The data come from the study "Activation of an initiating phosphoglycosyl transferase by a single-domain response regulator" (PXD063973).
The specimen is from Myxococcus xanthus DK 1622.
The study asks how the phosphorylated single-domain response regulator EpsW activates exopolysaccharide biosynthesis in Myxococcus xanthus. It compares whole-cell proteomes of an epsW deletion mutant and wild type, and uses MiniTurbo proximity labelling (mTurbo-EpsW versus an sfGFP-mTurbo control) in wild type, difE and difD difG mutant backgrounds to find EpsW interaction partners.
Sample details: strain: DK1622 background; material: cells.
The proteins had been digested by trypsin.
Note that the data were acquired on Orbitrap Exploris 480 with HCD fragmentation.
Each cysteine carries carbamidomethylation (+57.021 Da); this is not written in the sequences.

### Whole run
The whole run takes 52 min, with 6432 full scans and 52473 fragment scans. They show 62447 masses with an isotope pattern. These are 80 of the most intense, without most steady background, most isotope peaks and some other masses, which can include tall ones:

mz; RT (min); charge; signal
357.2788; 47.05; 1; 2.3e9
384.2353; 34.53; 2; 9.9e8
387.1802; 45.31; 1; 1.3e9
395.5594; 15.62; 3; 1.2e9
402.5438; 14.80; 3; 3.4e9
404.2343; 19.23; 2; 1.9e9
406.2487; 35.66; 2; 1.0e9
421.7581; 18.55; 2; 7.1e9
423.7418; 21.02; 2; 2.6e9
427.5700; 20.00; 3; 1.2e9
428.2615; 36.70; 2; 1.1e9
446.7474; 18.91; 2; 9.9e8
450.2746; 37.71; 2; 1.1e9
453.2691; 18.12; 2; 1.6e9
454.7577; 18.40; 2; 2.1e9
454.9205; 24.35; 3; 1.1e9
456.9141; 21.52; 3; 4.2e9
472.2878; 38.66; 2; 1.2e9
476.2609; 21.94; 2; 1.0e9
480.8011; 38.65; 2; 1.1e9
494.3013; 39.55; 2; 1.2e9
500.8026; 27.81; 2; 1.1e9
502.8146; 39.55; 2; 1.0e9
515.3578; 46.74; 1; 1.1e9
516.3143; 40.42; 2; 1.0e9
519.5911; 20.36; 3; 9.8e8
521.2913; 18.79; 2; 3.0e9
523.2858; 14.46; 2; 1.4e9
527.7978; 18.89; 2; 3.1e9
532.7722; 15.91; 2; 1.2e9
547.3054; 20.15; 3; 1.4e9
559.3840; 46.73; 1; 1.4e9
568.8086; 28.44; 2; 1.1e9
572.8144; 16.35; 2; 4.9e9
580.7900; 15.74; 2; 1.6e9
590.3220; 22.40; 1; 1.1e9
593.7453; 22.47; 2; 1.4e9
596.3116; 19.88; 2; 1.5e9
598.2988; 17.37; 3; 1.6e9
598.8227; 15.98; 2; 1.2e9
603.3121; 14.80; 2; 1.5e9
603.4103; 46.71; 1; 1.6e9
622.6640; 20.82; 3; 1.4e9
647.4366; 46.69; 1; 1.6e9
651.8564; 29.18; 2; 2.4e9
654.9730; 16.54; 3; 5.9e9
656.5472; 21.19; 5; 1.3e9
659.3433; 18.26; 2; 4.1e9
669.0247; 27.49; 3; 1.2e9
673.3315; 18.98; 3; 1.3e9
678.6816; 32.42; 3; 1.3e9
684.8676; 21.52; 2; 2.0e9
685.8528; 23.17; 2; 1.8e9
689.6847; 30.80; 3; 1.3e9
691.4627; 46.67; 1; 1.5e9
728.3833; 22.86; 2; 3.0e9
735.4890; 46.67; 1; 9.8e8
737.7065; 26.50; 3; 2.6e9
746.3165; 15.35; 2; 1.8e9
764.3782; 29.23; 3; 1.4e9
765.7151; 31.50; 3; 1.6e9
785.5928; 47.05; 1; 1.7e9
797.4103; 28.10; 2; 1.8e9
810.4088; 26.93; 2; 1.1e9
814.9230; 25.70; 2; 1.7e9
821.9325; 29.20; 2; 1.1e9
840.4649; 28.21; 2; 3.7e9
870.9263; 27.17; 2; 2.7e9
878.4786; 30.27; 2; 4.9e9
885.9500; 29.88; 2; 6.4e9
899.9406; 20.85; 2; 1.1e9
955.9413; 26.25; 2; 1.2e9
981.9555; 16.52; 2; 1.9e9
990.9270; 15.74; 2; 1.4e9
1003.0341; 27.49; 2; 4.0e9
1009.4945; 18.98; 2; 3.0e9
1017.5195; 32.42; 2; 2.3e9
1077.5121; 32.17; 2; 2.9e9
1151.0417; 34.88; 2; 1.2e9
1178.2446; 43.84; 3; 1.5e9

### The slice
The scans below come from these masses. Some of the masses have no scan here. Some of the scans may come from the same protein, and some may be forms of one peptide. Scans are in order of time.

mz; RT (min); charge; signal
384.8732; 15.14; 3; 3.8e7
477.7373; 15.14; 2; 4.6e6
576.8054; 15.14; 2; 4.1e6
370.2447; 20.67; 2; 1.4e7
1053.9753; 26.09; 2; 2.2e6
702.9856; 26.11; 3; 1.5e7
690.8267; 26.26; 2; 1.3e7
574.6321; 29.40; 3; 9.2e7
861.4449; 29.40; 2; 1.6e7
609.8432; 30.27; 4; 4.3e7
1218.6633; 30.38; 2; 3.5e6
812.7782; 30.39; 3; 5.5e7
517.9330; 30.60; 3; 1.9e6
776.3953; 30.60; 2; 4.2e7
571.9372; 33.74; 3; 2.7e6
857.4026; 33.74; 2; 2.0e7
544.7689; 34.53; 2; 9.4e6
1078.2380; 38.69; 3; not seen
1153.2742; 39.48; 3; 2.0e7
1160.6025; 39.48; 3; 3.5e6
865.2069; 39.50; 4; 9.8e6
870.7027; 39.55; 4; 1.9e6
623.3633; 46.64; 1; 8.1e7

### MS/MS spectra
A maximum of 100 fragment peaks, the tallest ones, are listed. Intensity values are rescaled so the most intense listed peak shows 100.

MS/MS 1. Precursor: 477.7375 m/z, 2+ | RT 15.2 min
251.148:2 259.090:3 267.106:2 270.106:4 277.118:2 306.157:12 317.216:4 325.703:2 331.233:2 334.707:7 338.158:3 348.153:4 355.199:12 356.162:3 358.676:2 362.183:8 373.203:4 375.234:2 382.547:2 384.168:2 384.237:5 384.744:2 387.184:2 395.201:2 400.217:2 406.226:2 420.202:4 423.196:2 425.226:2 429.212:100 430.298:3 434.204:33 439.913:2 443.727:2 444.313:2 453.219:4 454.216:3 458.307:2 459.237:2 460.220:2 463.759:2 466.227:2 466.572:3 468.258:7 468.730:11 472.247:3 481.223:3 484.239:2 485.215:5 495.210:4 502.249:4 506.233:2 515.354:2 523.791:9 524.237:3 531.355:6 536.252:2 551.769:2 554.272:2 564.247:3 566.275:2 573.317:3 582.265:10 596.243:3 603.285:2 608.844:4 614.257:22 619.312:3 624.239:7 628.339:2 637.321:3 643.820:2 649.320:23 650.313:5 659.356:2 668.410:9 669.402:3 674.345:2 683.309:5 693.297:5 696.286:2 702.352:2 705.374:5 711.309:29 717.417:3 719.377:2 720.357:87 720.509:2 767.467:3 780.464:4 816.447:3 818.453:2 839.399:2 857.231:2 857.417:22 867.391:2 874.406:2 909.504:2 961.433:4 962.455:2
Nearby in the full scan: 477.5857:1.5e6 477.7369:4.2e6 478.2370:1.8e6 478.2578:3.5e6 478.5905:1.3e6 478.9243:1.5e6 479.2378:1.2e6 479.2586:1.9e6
Interpretation: PHAFEEPK (secure, 99%)
Source protein: Methylenetetrahydrofolate--tRNA-(uracil-5-)-methyltransferase TrmFO (trmFO, Q9S449)
Fragment matches: 373.20 -> y3, 502.25 -> y4, 649.32 -> y5, 720.36 -> y6, 857.42 -> y7, 429.21 -> y7++, 306.16 -> b3, 453.22 -> b4, 582.27 -> b5, 711.31 -> b6, 356.16 -> b6++, 355.20 -> y3-H2O, 484.24 -> y4-H2O, 702.35 -> y6-H2O, 839.40 -> y7-H2O, 420.20 -> y7-H2O++, 564.25 -> b5-H2O, 693.30 -> b6-H2O, 554.27 -> a5, 468.73 -> precursor-H2O++, 259.09 -> internal EE, 277.12 -> internal FE, 348.15 -> internal AFE, 485.22 -> internal HAFE

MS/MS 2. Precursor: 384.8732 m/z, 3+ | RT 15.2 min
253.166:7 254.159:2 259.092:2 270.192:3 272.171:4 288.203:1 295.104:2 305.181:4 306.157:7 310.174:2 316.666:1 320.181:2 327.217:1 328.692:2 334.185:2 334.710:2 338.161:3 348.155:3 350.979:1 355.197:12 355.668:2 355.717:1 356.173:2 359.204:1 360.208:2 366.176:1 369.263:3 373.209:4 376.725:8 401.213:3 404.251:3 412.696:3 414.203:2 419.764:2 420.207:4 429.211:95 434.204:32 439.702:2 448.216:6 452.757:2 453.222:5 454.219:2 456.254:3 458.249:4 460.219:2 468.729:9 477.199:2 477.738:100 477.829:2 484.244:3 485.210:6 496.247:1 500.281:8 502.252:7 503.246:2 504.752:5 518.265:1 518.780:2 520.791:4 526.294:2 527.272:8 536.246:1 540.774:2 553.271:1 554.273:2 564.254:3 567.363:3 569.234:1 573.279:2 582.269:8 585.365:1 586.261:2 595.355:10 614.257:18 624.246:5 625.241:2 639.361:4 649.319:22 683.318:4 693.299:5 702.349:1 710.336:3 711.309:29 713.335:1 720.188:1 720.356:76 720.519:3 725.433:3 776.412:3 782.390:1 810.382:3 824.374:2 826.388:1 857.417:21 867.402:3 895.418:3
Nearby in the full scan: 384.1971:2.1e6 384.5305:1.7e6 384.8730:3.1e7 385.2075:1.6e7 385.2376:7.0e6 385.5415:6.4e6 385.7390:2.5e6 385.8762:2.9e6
Against scan 1, the neutral mass is about 198.14 Da heavier. The two peak together, so the shorter may have broken off the longer in the ion source. The peaks in common include that scan's y3, y4, y5, y6, y7 and y7++.
Interpretation: VVPHAFEEPK (secure, 99%)
Source protein: Methylenetetrahydrofolate--tRNA-(uracil-5-)-methyltransferase TrmFO (trmFO, Q9S449)
Fragment matches: 373.21 -> y3, 502.25 -> y4, 649.32 -> y5, 720.36 -> y6, 857.42 -> y7, 429.21 -> y7++, 477.74 -> y8++, 527.27 -> y9++, 355.20 -> y3-H2O, 484.24 -> y4-H2O, 702.35 -> y6-H2O, 420.21 -> y7-H2O++, 468.73 -> y8-H2O++, 518.27 -> y9-H2O++, 259.09 -> internal EE, 306.16 -> internal PHA, 334.19 -> internal VPH, 348.16 -> internal AFE, 356.17 -> internal HAF, 453.22 -> internal PHAF, 477.20 -> internal AFEE, 582.27 -> internal PHAFE, 711.31 -> internal PHAFEE
Likely co-fragmented peptide: AAIANHDWPR, charge 3, m/z 384.20; its peaks: 272.17 -> y2, 458.25 -> y3, 573.28 -> y4, 710.34 -> y5, 895.42 -> y7

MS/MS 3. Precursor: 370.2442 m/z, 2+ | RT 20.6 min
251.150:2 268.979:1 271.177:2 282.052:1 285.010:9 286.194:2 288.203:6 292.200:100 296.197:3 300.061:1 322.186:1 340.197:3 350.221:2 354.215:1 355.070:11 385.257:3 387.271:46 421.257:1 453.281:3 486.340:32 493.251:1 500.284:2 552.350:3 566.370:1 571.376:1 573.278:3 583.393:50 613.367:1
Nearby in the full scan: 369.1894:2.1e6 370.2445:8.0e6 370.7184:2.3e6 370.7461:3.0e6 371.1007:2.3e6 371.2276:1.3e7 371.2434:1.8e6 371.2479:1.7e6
Interpretation: GVPVVLR (probable, 90%)
Source protein: Methylenetetrahydrofolate--tRNA-(uracil-5-)-methyltransferase TrmFO (trmFO, Q9S449)
Fragment matches: 288.20 -> y2, 387.27 -> y3, 486.34 -> y4, 583.39 -> y5, 292.20 -> y5++, 271.18 -> y2-NH3, 566.37 -> y5-NH3, 296.20 -> internal VPV

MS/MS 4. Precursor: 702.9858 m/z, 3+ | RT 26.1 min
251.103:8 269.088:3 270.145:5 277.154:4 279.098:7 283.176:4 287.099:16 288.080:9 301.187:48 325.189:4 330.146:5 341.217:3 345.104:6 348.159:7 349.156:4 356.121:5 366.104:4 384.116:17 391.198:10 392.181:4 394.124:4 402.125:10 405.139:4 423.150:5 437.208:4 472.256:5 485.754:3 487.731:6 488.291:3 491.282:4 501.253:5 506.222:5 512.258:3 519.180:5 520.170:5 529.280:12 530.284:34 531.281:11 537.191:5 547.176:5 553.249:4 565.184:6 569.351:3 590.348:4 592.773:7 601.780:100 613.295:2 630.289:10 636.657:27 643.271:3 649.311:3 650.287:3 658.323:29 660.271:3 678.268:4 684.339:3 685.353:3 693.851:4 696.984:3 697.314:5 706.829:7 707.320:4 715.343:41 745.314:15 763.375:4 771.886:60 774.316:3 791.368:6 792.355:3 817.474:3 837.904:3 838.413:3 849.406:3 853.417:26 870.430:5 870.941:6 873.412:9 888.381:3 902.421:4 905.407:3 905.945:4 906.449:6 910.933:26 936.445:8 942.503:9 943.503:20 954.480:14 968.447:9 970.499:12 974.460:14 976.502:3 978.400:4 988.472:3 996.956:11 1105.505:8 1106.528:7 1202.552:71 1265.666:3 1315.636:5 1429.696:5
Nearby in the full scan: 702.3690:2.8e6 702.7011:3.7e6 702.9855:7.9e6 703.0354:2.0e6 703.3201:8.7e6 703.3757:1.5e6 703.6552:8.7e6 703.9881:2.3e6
Interpretation: GGGDDYLNLPMTKDEYYR (secure, 99%)
Source protein: Methylenetetrahydrofolate--tRNA-(uracil-5-)-methyltransferase TrmFO (trmFO, Q9S449)
Fragment matches: 501.25 -> y3, 630.29 -> y4, 745.31 -> y5, 873.41 -> y6, 437.21 -> y6++, 974.46 -> y7, 487.73 -> y7++, 1105.51 -> y8, 553.25 -> y8++, 1202.55 -> y9, 601.78 -> y9++, 1315.64 -> y10, 658.32 -> y10++, 1429.70 -> y11, 715.34 -> y11++, 771.89 -> y12++, 853.42 -> y13++, 910.93 -> y14++, 968.45 -> y15++, 996.96 -> y16++, 287.10 -> b4, 402.13 -> b5, 565.18 -> b6, 678.27 -> b7, 905.41 -> b9, 592.77 -> y9-H2O++, 649.31 -> y10-H2O++, 706.83 -> y11-NH3++, 763.38 -> y12-NH3++, 902.42 -> y14-NH3++, 269.09 -> b4-H2O, 384.12 -> b5-H2O, 547.18 -> b6-H2O, 660.27 -> b7-H2O, 774.32 -> b8-H2O, 888.38 -> b9-NH3, 537.19 -> a6, 696.98 -> precursor-H2O+++, 697.31 -> precursor-NH3+++, 251.10 -> internal DY-CO, 277.15 -> internal YL, 279.10 -> internal DY, 325.19 -> internal NLP, 330.15 -> internal PMT, 341.22 -> internal LNL, 345.10 -> internal GGDD, 391.20 -> internal YLN, 392.18 -> internal DYL, 394.12 -> internal DDY, 506.22 -> internal DYLN

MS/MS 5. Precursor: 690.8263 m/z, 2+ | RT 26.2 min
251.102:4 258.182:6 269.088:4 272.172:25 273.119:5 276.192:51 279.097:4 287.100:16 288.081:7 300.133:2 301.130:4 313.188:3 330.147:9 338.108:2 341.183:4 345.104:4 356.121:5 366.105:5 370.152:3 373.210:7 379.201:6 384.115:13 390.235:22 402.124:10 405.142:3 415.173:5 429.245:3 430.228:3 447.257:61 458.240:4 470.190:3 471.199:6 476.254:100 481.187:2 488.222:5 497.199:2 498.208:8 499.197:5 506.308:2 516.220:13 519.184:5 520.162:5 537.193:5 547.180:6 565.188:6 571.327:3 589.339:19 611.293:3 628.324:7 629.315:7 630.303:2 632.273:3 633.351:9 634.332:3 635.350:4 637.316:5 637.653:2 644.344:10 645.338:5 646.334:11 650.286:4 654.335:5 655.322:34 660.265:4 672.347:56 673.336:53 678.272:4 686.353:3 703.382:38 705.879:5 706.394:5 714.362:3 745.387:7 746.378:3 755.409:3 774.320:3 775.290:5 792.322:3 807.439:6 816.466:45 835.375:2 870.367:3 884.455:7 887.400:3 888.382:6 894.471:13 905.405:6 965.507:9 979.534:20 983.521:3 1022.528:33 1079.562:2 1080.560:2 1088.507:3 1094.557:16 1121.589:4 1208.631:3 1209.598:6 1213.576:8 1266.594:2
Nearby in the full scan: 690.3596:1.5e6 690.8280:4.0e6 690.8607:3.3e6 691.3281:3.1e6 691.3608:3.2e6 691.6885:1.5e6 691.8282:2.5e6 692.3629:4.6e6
Relative to scan 4, this peptide measures about 726.30 Da lighter. Shared peaks include that scan's b4, b5, b6, b7 and b9. Shifted by that mass: scan 4's y8 to 379.20 (y3 here), y9 to 476.25 (y4 here), y10 to 589.34 (y5 here), y11 to 703.38 (y6 here).
Interpretation: GGGDDYLNLPMTK (secure, 99%)
Source protein: Methylenetetrahydrofolate--tRNA-(uracil-5-)-methyltransferase TrmFO (trmFO, Q9S449)
Fragment matches: 379.20 -> y3, 476.25 -> y4, 589.34 -> y5, 703.38 -> y6, 816.47 -> y7, 979.53 -> y8, 1094.56 -> y9, 1209.60 -> y10, 1266.59 -> y11, 287.10 -> b4, 402.12 -> b5, 565.19 -> b6, 678.27 -> b7, 792.32 -> b8, 905.41 -> b9, 458.24 -> y4-H2O, 571.33 -> y5-H2O, 686.35 -> y6-NH3, 269.09 -> b4-H2O, 384.12 -> b5-H2O, 547.18 -> b6-H2O, 660.27 -> b7-H2O, 774.32 -> b8-H2O, 775.29 -> b8-NH3, 887.40 -> b9-H2O, 888.38 -> b9-NH3, 537.19 -> a6, 288.08 -> internal GDD, 330.15 -> internal PMT, 345.10 -> internal GGDD
Likely co-fragmented peptide: GALREEVEVDDLTGSIDPR, charge 3, m/z 691.02; its peaks: 272.17 -> y2, 745.39 -> y7, 755.41 -> b7, 884.46 -> b8, 983.52 -> b9, 1213.58 -> b11

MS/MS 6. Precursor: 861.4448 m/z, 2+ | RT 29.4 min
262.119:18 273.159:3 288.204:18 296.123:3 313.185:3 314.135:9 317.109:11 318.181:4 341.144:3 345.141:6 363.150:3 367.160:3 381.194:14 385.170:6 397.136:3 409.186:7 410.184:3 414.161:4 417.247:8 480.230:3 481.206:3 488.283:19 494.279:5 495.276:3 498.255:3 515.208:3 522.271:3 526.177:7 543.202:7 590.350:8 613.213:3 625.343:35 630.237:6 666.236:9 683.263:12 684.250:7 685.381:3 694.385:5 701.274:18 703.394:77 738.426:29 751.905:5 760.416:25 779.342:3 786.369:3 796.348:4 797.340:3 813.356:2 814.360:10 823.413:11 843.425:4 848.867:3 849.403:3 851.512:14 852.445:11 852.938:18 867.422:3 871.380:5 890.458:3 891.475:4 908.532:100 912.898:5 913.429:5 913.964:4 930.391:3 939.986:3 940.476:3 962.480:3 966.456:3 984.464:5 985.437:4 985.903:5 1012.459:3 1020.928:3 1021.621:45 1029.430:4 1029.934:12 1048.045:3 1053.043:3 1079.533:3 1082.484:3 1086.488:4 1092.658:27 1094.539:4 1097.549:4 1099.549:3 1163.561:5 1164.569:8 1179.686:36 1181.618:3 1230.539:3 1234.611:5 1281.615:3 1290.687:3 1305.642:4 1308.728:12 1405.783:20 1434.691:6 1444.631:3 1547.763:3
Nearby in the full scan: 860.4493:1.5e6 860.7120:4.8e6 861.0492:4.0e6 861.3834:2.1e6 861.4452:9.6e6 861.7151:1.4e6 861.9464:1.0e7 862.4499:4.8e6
Interpretation: SDNPESAIGLLHAELR (secure, 99%)
Source protein: Methylenetetrahydrofolate--tRNA-(uracil-5-)-methyltransferase TrmFO (trmFO, Q9S449)
Fragment matches: 288.20 -> y2, 417.25 -> y3, 488.28 -> y4, 625.34 -> y5, 738.43 -> y6, 851.51 -> y7, 908.53 -> y8, 1021.62 -> y9, 1092.66 -> y10, 1179.69 -> y11, 590.35 -> y11++, 1308.73 -> y12, 1405.78 -> y13, 703.39 -> y13++, 760.42 -> y14++, 317.11 -> b3, 414.16 -> b4, 543.20 -> b5, 630.24 -> b6, 701.27 -> b7, 814.36 -> b8, 871.38 -> b9, 984.46 -> b10, 1097.55 -> b11, 1234.61 -> b12, 1305.64 -> b13, 1434.69 -> b14, 1547.76 -> b15, 694.39 -> y13-H2O++, 751.91 -> y14-NH3++, 397.14 -> b4-NH3, 526.18 -> b5-NH3, 613.21 -> b6-NH3, 683.26 -> b7-H2O, 684.25 -> b7-NH3, 796.35 -> b8-H2O, 797.34 -> b8-NH3, 966.46 -> b10-H2O, 1079.53 -> b11-H2O, 515.21 -> a5, 786.37 -> a8, 852.45 -> precursor-H2O++, 852.94 -> precursor-NH3++, 296.12 -> internal PES-H2O, 314.14 -> internal PES, 341.14 -> internal NPE, 385.17 -> internal PESA, 498.26 -> internal PESAI

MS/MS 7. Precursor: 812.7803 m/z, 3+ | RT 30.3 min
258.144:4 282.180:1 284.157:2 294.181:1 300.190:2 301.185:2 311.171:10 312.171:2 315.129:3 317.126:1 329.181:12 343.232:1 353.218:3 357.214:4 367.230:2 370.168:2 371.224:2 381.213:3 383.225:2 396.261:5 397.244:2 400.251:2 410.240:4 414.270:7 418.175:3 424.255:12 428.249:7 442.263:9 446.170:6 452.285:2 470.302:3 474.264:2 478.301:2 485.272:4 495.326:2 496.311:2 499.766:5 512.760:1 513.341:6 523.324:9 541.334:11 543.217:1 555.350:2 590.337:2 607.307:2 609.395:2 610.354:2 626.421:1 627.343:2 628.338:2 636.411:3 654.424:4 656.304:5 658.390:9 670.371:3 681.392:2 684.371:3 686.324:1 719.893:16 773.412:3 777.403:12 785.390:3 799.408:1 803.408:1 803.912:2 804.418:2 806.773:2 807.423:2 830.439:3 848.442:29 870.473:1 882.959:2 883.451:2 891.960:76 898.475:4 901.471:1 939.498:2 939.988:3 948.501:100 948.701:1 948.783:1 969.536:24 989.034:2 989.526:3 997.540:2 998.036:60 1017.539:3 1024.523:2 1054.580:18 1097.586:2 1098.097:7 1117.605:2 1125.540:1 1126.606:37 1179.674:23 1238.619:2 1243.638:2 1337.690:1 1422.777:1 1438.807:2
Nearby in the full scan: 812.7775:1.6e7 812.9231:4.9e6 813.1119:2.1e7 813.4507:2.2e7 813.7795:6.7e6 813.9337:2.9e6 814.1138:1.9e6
Interpretation: ALGSLVLSAADANRVPAGDALAVER (secure, 99%)
Source protein: Methylenetetrahydrofolate--tRNA-(uracil-5-)-methyltransferase TrmFO (trmFO, Q9S449)
Fragment matches: 474.26 -> y4, 294.18 -> y5++, 658.39 -> y6, 773.41 -> y7, 830.44 -> y8, 901.47 -> y9, 499.77 -> y10++, 1097.59 -> y11, 627.34 -> y12++, 684.37 -> y13++, 777.40 -> y15++, 848.44 -> y17++, 891.96 -> y18++, 948.50 -> y19++, 998.04 -> y20++, 1054.58 -> y21++, 1098.10 -> y22++, 1126.61 -> y23++, 329.18 -> b4, 442.26 -> b5, 541.33 -> b6, 654.42 -> b7, 670.37 -> b14++, 1438.81 -> b15, 719.89 -> b15++, 1017.54 -> b22++, 883.45 -> y9-H2O, 803.91 -> y16-H2O++, 804.42 -> y16-NH3++, 882.96 -> y18-H2O++, 939.50 -> y19-H2O++, 939.99 -> y19-NH3++, 989.03 -> y20-H2O++, 989.53 -> y20-NH3++, 1117.61 -> y23-H2O++, 311.17 -> b4-H2O, 424.26 -> b5-H2O, 523.32 -> b6-H2O, 636.41 -> b7-H2O, 301.19 -> a4, 414.27 -> a5, 513.34 -> a6, 626.42 -> a7, 806.77 -> precursor-H2O+++, 258.14 -> internal LGS, 282.18 -> internal SLV-H2O, 300.19 -> internal SLV, 315.13 -> internal AGDA, 357.21 -> internal GSLV

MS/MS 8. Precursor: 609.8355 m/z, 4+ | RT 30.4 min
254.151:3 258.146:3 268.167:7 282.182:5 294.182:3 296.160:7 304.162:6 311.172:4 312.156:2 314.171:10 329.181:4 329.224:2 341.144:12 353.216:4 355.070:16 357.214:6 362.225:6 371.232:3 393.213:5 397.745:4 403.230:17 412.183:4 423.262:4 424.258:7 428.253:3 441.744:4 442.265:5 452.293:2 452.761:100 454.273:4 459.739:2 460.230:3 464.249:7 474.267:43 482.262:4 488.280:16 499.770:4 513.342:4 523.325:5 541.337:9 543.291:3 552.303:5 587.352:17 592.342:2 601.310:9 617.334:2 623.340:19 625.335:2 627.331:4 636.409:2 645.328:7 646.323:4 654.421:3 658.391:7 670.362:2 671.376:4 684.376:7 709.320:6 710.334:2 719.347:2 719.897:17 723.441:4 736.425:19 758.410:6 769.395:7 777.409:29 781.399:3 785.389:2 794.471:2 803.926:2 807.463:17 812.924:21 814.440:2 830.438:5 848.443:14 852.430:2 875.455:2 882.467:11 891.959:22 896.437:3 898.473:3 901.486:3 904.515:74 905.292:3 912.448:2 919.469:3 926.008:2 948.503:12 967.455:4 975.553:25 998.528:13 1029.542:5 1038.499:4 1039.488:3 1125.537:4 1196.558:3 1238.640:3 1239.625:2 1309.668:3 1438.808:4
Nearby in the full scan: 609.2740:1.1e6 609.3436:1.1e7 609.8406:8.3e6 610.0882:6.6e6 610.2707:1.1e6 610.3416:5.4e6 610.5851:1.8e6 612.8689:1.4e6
The same neutral mass as scan 7, at another charge and at about the same time. Shared peaks include that scan's y8, y9, y10++, y13++, y15++, y17++, y18++ and y19++.
Interpretation: ALGSLVLSAADANRVPAGDALAVER (secure, 99%)
Source protein: Methylenetetrahydrofolate--tRNA-(uracil-5-)-methyltransferase TrmFO (trmFO, Q9S449)
Fragment matches: 304.16 -> y2, 403.23 -> y3, 474.27 -> y4, 587.35 -> y5, 294.18 -> y5++, 658.39 -> y6, 830.44 -> y8, 901.49 -> y9, 998.53 -> y10, 499.77 -> y10++, 684.38 -> y13++, 777.41 -> y15++, 812.92 -> y16++, 848.44 -> y17++, 891.96 -> y18++, 948.50 -> y19++, 329.18 -> b4, 442.27 -> b5, 541.34 -> b6, 654.42 -> b7, 670.36 -> b14++, 1438.81 -> b15, 719.90 -> b15++, 803.93 -> y16-H2O++, 311.17 -> b4-H2O, 424.26 -> b5-H2O, 523.33 -> b6-H2O, 636.41 -> b7-H2O, 723.44 -> b8-H2O, 794.47 -> b9-H2O, 513.34 -> a6, 258.15 -> internal LGS, 268.17 -> internal VPA, 341.14 -> internal PAGD, 357.21 -> internal GSLV, 371.23 -> internal LGSL, 412.18 -> internal PAGDA
Likely co-fragmented peptide: ELAPALAEYIK, charge 2, m/z 609.34; its peaks: 314.17 -> b3, 423.26 -> y3, 482.26 -> b5, 552.30 -> y4, 623.34 -> y5, 736.43 -> y6, 807.46 -> y7, 904.52 -> y8, 975.55 -> y9

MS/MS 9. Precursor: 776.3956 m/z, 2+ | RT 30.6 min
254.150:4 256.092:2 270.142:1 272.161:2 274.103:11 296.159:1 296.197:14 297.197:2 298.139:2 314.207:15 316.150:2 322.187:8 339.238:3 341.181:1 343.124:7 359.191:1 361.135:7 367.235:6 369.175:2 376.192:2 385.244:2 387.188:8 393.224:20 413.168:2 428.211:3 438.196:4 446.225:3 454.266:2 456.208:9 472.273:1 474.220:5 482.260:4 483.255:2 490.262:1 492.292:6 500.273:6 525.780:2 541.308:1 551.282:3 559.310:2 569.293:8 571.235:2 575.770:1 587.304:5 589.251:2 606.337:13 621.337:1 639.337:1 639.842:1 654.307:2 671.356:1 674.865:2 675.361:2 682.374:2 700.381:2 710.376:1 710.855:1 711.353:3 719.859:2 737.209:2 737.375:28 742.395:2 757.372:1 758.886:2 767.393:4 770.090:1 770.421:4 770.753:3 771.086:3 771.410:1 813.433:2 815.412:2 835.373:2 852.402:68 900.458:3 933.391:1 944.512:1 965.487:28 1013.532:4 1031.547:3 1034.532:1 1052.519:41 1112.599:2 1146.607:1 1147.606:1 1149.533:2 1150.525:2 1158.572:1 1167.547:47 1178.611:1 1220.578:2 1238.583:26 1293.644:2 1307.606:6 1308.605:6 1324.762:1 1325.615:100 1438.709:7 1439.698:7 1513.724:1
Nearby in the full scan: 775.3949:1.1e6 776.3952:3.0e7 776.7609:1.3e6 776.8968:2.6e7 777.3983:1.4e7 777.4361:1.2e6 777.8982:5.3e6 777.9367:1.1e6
Interpretation: ILSADSIDMNVAFR (secure, 99%)
Source protein: Methylenetetrahydrofolate--tRNA-(uracil-5-)-methyltransferase TrmFO (trmFO, Q9S449)
Fragment matches: 322.19 -> y2, 393.22 -> y3, 492.29 -> y4, 606.34 -> y5, 737.38 -> y6, 852.40 -> y7, 965.49 -> y8, 1052.52 -> y9, 1167.55 -> y10, 1238.58 -> y11, 1325.62 -> y12, 1438.71 -> y13, 719.86 -> y13++, 314.21 -> b3, 385.24 -> b4, 500.27 -> b5, 587.30 -> b6, 700.38 -> b7, 815.41 -> b8, 835.37 -> y7-NH3, 1149.53 -> y10-H2O, 1150.53 -> y10-NH3, 1220.58 -> y11-H2O, 1307.61 -> y12-H2O, 654.31 -> y12-H2O++, 710.86 -> y13-H2O++, 296.20 -> b3-H2O, 367.24 -> b4-H2O, 482.26 -> b5-H2O, 569.29 -> b6-H2O, 682.37 -> b7-H2O, 472.27 -> a5, 559.31 -> a6, 767.39 -> precursor-H2O++, 254.15 -> internal LSA-H2O, 256.09 -> internal SAD-H2O, 272.16 -> internal LSA, 274.10 -> internal SAD, 298.14 -> internal DSI-H2O, 316.15 -> internal DSI, 361.14 -> internal SADS, 387.19 -> internal LSAD, 1308.61 -> y12-H2O M+1

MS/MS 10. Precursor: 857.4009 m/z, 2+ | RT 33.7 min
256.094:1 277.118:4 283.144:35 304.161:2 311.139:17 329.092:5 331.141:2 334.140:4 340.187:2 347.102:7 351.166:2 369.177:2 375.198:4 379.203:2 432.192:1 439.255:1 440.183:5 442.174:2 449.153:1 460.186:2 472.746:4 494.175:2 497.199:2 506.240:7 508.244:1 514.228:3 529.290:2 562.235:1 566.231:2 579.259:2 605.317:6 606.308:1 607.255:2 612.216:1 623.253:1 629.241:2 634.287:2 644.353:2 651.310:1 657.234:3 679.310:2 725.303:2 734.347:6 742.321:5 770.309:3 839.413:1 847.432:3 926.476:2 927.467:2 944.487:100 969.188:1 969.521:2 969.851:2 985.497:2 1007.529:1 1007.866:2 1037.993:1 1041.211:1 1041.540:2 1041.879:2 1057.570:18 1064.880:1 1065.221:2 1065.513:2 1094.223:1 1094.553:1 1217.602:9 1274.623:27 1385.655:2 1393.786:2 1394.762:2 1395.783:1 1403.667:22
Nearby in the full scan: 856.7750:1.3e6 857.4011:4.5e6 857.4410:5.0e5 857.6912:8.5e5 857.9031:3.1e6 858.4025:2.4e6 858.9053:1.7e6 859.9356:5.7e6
Interpretation: YFEGCLPIEVMAER (secure, 99%)
Source protein: Methylenetetrahydrofolate--tRNA-(uracil-5-)-methyltransferase TrmFO (trmFO, Q9S449)
Fragment matches: 304.16 -> y2, 375.20 -> y3, 506.24 -> y4, 734.35 -> y6, 847.43 -> y7, 944.49 -> y8, 472.75 -> y8++, 1057.57 -> y9, 529.29 -> y9++, 1217.60 -> y10, 1274.62 -> y11, 1403.67 -> y12, 311.14 -> b2, 440.18 -> b3, 497.20 -> b4, 657.23 -> b5, 770.31 -> b6, 926.48 -> y8-H2O, 927.47 -> y8-NH3, 1385.66 -> y12-H2O, 283.14 -> a2, 629.24 -> a5, 742.32 -> a6, 277.12 -> internal FE, 329.09 -> internal EGC-H2O, 331.14 -> internal GCL, 334.14 -> internal FEG, 340.19 -> internal PIE, 347.10 -> internal EGC, 439.26 -> internal PIEV, 460.19 -> internal EGCL

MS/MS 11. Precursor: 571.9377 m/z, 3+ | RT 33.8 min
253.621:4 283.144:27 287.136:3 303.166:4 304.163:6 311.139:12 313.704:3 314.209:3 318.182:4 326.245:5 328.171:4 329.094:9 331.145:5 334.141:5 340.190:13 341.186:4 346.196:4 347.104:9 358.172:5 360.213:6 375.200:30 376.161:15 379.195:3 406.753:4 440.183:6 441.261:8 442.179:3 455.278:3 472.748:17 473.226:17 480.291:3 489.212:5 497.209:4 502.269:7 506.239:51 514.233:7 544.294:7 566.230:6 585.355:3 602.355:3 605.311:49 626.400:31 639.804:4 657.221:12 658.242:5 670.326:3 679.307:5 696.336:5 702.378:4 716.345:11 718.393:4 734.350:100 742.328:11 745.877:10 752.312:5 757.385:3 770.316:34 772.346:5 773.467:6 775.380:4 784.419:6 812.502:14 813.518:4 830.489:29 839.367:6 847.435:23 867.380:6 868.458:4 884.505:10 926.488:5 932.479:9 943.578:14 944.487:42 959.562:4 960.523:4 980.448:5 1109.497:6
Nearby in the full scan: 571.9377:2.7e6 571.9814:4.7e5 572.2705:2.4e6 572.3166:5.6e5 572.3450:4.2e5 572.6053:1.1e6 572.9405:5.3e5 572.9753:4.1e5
Same neutral mass as scan 10, at another charge and at about the same time. The peaks in common include that scan's b6, y2, y3, y4, y6, y7, y8 and y8++.
Interpretation: YFEGCLPIEVMAER (secure, 99%)
Source protein: Methylenetetrahydrofolate--tRNA-(uracil-5-)-methyltransferase TrmFO (trmFO, Q9S449)
Fragment matches: 304.16 -> y2, 375.20 -> y3, 506.24 -> y4, 253.62 -> y4++, 605.31 -> y5, 734.35 -> y6, 847.44 -> y7, 944.49 -> y8, 472.75 -> y8++, 311.14 -> b2, 440.18 -> b3, 497.21 -> b4, 770.32 -> b6, 867.38 -> b7, 980.45 -> b8, 1109.50 -> b9, 287.14 -> y2-NH3, 358.17 -> y3-NH3, 489.21 -> y4-NH3, 716.35 -> y6-H2O, 926.49 -> y8-H2O, 752.31 -> b6-H2O, 283.14 -> a2, 742.33 -> a6, 329.09 -> internal EGC-H2O, 331.15 -> internal GCL, 334.14 -> internal FEG, 347.10 -> internal EGC

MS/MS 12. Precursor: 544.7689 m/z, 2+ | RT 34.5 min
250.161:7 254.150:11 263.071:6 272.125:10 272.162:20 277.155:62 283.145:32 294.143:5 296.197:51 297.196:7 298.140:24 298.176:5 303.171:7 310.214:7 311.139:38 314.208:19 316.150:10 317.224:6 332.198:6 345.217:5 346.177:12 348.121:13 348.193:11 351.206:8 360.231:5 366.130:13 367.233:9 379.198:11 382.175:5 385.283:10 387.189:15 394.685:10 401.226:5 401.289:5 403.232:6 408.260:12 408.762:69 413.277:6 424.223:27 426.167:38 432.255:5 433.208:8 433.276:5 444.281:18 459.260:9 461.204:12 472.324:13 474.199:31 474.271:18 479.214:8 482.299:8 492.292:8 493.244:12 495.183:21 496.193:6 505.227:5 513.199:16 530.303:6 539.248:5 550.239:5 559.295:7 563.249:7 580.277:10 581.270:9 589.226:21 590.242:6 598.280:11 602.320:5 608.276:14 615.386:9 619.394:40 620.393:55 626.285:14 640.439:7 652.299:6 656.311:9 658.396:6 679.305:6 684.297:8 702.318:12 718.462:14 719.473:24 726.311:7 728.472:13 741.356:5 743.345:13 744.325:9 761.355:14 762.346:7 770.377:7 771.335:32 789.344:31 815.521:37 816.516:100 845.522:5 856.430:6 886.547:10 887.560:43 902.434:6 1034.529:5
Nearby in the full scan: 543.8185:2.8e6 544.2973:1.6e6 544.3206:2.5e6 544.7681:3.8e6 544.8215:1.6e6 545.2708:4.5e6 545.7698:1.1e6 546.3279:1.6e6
Interpretation: LYFYDSIAP (uncertain, 50%); alternatively other (uncertain, 50%)
Source protein: Methylenetetrahydrofolate--tRNA-(uracil-5-)-methyltransferase TrmFO (trmFO, Q9S449), if the peptide is right
Fragment matches: 277.16 -> b2, 424.22 -> b3, 702.32 -> b5, 789.34 -> b6, 902.43 -> b7, 684.30 -> b5-H2O, 771.34 -> b6-H2O, 761.36 -> a6

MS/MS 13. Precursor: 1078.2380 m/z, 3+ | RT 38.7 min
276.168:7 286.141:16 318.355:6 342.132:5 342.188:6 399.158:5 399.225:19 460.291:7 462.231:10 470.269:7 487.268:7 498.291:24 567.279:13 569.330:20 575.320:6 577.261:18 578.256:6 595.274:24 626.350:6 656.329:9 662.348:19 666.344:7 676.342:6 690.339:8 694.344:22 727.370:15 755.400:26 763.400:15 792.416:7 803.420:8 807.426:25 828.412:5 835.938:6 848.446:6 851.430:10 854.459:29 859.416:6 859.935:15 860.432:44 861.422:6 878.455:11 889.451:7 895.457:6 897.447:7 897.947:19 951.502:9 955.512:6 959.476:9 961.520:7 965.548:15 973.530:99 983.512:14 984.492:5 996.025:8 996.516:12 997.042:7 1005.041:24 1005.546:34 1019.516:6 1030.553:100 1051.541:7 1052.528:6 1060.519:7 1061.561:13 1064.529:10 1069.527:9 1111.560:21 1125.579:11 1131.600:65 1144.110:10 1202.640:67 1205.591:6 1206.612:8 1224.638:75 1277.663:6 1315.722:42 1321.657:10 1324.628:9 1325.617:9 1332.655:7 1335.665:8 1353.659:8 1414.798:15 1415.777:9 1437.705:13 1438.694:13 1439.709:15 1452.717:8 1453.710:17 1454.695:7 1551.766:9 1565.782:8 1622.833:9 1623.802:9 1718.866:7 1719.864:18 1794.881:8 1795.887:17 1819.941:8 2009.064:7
Interpretation: GVELVAGEVEQLPEDGPVVIATGPLTSDALTR (secure, 99%)
Source protein: Methylenetetrahydrofolate--tRNA-(uracil-5-)-methyltransferase TrmFO (trmFO, Q9S449)
Fragment matches: 276.17 -> y2, 460.29 -> y4, 575.32 -> y5, 662.35 -> y6, 763.40 -> y7, 973.53 -> y9, 487.27 -> y9++, 1030.55 -> y10, 1131.60 -> y11, 1202.64 -> y12, 1315.72 -> y13, 1414.80 -> y14, 2009.06 -> y20, 1005.04 -> y20++, 1061.56 -> y21++, 286.14 -> b3, 399.23 -> b4, 498.29 -> b5, 569.33 -> b6, 626.35 -> b7, 755.40 -> b8, 854.46 -> b9, 983.51 -> b10, 1111.56 -> b11, 1224.64 -> b12, 1565.78 -> b15, 1719.86 -> b17, 955.51 -> y9-H2O, 996.03 -> y20-H2O++, 996.52 -> y20-NH3++, 342.13 -> internal PED, 595.27 -> internal PEDGPV, 1005.55 -> y20++ M+1

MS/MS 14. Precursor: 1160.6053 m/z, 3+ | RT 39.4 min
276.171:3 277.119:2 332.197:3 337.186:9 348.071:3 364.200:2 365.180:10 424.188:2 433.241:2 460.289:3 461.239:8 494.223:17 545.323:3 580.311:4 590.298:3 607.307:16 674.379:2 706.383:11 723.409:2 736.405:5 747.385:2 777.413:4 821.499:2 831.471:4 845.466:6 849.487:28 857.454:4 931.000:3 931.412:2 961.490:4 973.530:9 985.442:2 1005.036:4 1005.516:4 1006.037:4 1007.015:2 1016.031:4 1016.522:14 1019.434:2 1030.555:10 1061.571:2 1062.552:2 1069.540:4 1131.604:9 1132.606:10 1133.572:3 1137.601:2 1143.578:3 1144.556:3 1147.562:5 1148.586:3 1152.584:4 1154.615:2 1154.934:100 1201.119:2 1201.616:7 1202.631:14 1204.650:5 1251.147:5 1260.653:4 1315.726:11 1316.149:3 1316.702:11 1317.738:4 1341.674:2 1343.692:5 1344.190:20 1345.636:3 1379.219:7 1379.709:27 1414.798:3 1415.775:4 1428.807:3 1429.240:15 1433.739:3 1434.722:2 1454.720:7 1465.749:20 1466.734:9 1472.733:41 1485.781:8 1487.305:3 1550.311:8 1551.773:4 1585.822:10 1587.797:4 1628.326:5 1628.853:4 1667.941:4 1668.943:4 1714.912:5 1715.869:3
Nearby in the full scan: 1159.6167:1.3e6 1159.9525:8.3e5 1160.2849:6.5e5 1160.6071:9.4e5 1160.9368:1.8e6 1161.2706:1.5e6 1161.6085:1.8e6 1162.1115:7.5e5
Interpretation: QPGVELVAGEVEQLPEDGPVVIATGPLTSDALTR with a sodium ion in place of a proton (+21.982 Da); the site is not settled (uncertain, 40%); alternatively other (uncertain, 60%)
Source protein: Methylenetetrahydrofolate--tRNA-(uracil-5-)-methyltransferase TrmFO (trmFO, Q9S449), if the peptide is right
Fragment matches: 276.17 -> y2, 460.29 -> y4, 973.53 -> y9, 1030.56 -> y10, 1131.60 -> y11, 1202.63 -> y12, 1315.73 -> y13, 1414.80 -> y14, 1667.94 -> y17, 1005.04 -> y20++, 1061.57 -> y21++, 1201.12 -> y23++, 1343.69 -> y26++, 1379.22 -> y27++, 723.41 -> b7, 364.20 -> b4-H2O, 365.18 -> b4-NH3, 494.22 -> b5-NH3, 607.31 -> b6-NH3, 706.38 -> b7-NH3, 777.41 -> b8-NH3, 1062.55 -> b11-NH3, 1454.72 -> b14-NH3, 1551.77 -> b15-NH3, 1154.62 -> precursor-H2O+++, 1154.93 -> precursor-NH3+++, 1132.61 -> y11 M+1, 1201.62 -> y23++ M+1, 1668.94 -> y17 M+1

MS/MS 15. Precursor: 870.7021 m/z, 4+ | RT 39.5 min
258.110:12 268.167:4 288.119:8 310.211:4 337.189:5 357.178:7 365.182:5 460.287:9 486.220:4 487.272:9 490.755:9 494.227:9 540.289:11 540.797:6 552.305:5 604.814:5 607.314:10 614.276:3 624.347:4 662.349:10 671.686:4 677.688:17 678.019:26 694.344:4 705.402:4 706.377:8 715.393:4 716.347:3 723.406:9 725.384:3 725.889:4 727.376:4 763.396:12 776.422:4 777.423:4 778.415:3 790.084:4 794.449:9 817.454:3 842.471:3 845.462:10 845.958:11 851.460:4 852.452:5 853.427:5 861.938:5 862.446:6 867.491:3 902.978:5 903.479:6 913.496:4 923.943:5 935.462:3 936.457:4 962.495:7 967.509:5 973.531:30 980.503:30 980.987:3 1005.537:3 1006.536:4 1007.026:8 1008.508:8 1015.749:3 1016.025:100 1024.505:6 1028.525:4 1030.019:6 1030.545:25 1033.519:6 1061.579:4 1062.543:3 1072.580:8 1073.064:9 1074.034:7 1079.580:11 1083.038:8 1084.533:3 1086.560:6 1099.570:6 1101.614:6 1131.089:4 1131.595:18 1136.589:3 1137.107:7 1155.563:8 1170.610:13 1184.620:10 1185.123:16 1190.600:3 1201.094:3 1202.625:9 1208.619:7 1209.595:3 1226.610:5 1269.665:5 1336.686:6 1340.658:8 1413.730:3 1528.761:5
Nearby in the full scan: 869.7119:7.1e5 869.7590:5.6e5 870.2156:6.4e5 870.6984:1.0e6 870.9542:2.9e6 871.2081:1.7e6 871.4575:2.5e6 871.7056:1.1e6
Compared with scan 13, the neutral mass is about 247.09 Da heavier. Recurring here: scan 13's y4, y6, y7, y9, y9++, y10, y11 and y12.
Interpretation: QPGVELVAGEVEQLPEDGPVVIATGPLTSDALTR and a sodium ion in place of a proton (+21.982 Da), position not fixed by the fragments (probable, 90%)
Source protein: Methylenetetrahydrofolate--tRNA-(uracil-5-)-methyltransferase TrmFO (trmFO, Q9S449)
Fragment matches: 460.29 -> y4, 662.35 -> y6, 763.40 -> y7, 973.53 -> y9, 487.27 -> y9++, 1030.55 -> y10, 1131.60 -> y11, 1202.63 -> y12, 902.98 -> y18++, 967.51 -> y19++, 1016.03 -> y20++, 1072.58 -> y21++, 1136.59 -> y22++, 1201.09 -> y23++, 624.35 -> b6, 723.41 -> b7, 794.45 -> b8, 851.46 -> b9, 980.50 -> b10, 1079.58 -> b11, 1208.62 -> b12, 1336.69 -> b13, 1184.62 -> y12-H2O, 1007.03 -> y20-H2O++, 365.18 -> b4-NH3, 494.23 -> b5-NH3, 607.31 -> b6-NH3, 705.40 -> b7-H2O, 706.38 -> b7-NH3, 776.42 -> b8-H2O, 777.42 -> b8-NH3, 962.50 -> b10-H2O, 1061.58 -> b11-H2O, 1062.54 -> b11-NH3, 1190.60 -> b12-H2O, 258.11 -> internal EQ, 268.17 -> internal GPL, 357.18 -> internal VEQ, 486.22 -> internal EVEQ, 903.48 -> y18++ M+1

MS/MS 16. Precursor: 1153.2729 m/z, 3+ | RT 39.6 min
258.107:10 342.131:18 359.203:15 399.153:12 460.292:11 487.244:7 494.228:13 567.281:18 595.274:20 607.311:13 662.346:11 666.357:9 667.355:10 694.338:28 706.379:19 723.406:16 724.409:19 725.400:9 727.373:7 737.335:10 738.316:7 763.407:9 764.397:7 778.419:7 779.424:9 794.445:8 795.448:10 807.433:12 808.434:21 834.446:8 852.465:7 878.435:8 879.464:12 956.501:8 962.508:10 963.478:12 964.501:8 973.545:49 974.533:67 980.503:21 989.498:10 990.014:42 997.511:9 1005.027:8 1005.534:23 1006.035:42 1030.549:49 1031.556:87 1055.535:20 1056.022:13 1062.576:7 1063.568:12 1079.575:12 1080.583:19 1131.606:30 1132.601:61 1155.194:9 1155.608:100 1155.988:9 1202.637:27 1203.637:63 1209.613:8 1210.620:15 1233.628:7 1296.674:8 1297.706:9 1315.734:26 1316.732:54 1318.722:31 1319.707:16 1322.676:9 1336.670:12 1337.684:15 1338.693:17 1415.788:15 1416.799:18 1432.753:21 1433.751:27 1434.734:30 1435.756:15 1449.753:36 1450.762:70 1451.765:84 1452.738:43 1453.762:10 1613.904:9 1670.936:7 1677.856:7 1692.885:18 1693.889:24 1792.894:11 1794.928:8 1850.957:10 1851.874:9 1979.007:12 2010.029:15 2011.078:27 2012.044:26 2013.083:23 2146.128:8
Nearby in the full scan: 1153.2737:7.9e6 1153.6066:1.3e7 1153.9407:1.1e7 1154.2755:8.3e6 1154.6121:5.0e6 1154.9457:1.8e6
Compared with scan 15, the neutral mass is about 21.98 Da lighter. The peaks in common include scan 15's b13, y4, y6, y7, y9, y10, y11 and y12. Moved by the same mass, divided by the ion's charge: that scan's y19++ to 956.50, y20++ to 1005.03.
Interpretation: QPGVELVAGEVEQLPEDGPVVIATGPLTSDALTR (probable, 90%)
Source protein: Methylenetetrahydrofolate--tRNA-(uracil-5-)-methyltransferase TrmFO (trmFO, Q9S449)
Fragment matches: 460.29 -> y4, 662.35 -> y6, 763.41 -> y7, 973.55 -> y9, 1030.55 -> y10, 1131.61 -> y11, 1202.64 -> y12, 1315.73 -> y13, 956.50 -> y19++, 1005.03 -> y20++, 723.41 -> b7, 794.45 -> b8, 980.50 -> b10, 1079.58 -> b11, 1336.67 -> b13, 1449.75 -> b14, 1297.71 -> y13-H2O, 494.23 -> b5-NH3, 607.31 -> b6-NH3, 706.38 -> b7-NH3, 834.45 -> b9-NH3, 962.51 -> b10-H2O, 963.48 -> b10-NH3, 1432.75 -> b14-NH3, 258.11 -> internal AGE, 342.13 -> internal PED, 399.15 -> internal PEDG, 595.27 -> internal PEDGPV, 1337.68 -> b13 M+1, 1338.69 -> b13 M+2, 1433.75 -> b14-NH3 M+1

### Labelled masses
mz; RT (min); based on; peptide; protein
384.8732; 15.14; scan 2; VVPHAFEEPK; trmFO
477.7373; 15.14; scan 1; PHAFEEPK; trmFO
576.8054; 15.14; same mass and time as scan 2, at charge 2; VVPHAFEEPK; trmFO
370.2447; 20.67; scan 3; GVPVVLR; trmFO
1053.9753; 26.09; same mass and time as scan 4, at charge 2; GGGDDYLNLPMTKDEYYR; trmFO
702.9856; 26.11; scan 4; GGGDDYLNLPMTKDEYYR; trmFO
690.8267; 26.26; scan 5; GGGDDYLNLPMTK; trmFO
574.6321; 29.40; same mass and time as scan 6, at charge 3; SDNPESAIGLLHAELR; trmFO
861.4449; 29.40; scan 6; SDNPESAIGLLHAELR; trmFO
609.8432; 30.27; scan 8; ALGSLVLSAADANRVPAGDALAVER; trmFO
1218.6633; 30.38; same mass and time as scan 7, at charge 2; ALGSLVLSAADANRVPAGDALAVER; trmFO
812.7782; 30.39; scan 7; ALGSLVLSAADANRVPAGDALAVER; trmFO
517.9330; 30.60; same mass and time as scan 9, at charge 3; ILSADSIDMNVAFR; trmFO
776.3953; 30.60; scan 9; ILSADSIDMNVAFR; trmFO
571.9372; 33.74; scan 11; YFEGCLPIEVMAER; trmFO
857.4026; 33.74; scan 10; YFEGCLPIEVMAER; trmFO
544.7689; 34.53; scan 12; LYFYDSIAP (only a guess); trmFO, if the peptide is right
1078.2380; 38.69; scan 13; GVELVAGEVEQLPEDGPVVIATGPLTSDALTR; trmFO
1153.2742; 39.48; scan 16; QPGVELVAGEVEQLPEDGPVVIATGPLTSDALTR; trmFO
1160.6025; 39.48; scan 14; QPGVELVAGEVEQLPEDGPVVIATGPLTSDALTR with a sodium ion in place of a proton (+21.982 Da) (unlocalised) (only a guess); trmFO, if the peptide is right
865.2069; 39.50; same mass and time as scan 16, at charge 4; QPGVELVAGEVEQLPEDGPVVIATGPLTSDALTR; trmFO
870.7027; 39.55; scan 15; QPGVELVAGEVEQLPEDGPVVIATGPLTSDALTR, carrying a sodium ion in place of a proton (+21.982 Da) at an undetermined site; trmFO
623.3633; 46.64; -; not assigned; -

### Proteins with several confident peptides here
- Scans 1, 2, 3, 4, 5, 6, 7, 8, 9, 10, 11, 13, 15 and 16: 11 peptides of Methylenetetrahydrofolate--tRNA-(uracil-5-)-methyltransferase TrmFO (trmFO, Q9S449). These scans cover residues 28-34, 61-101, 115-148, 167-180, 187-204 and 215-238 of its 457 residues. Scans 12 and 14 may belong here too.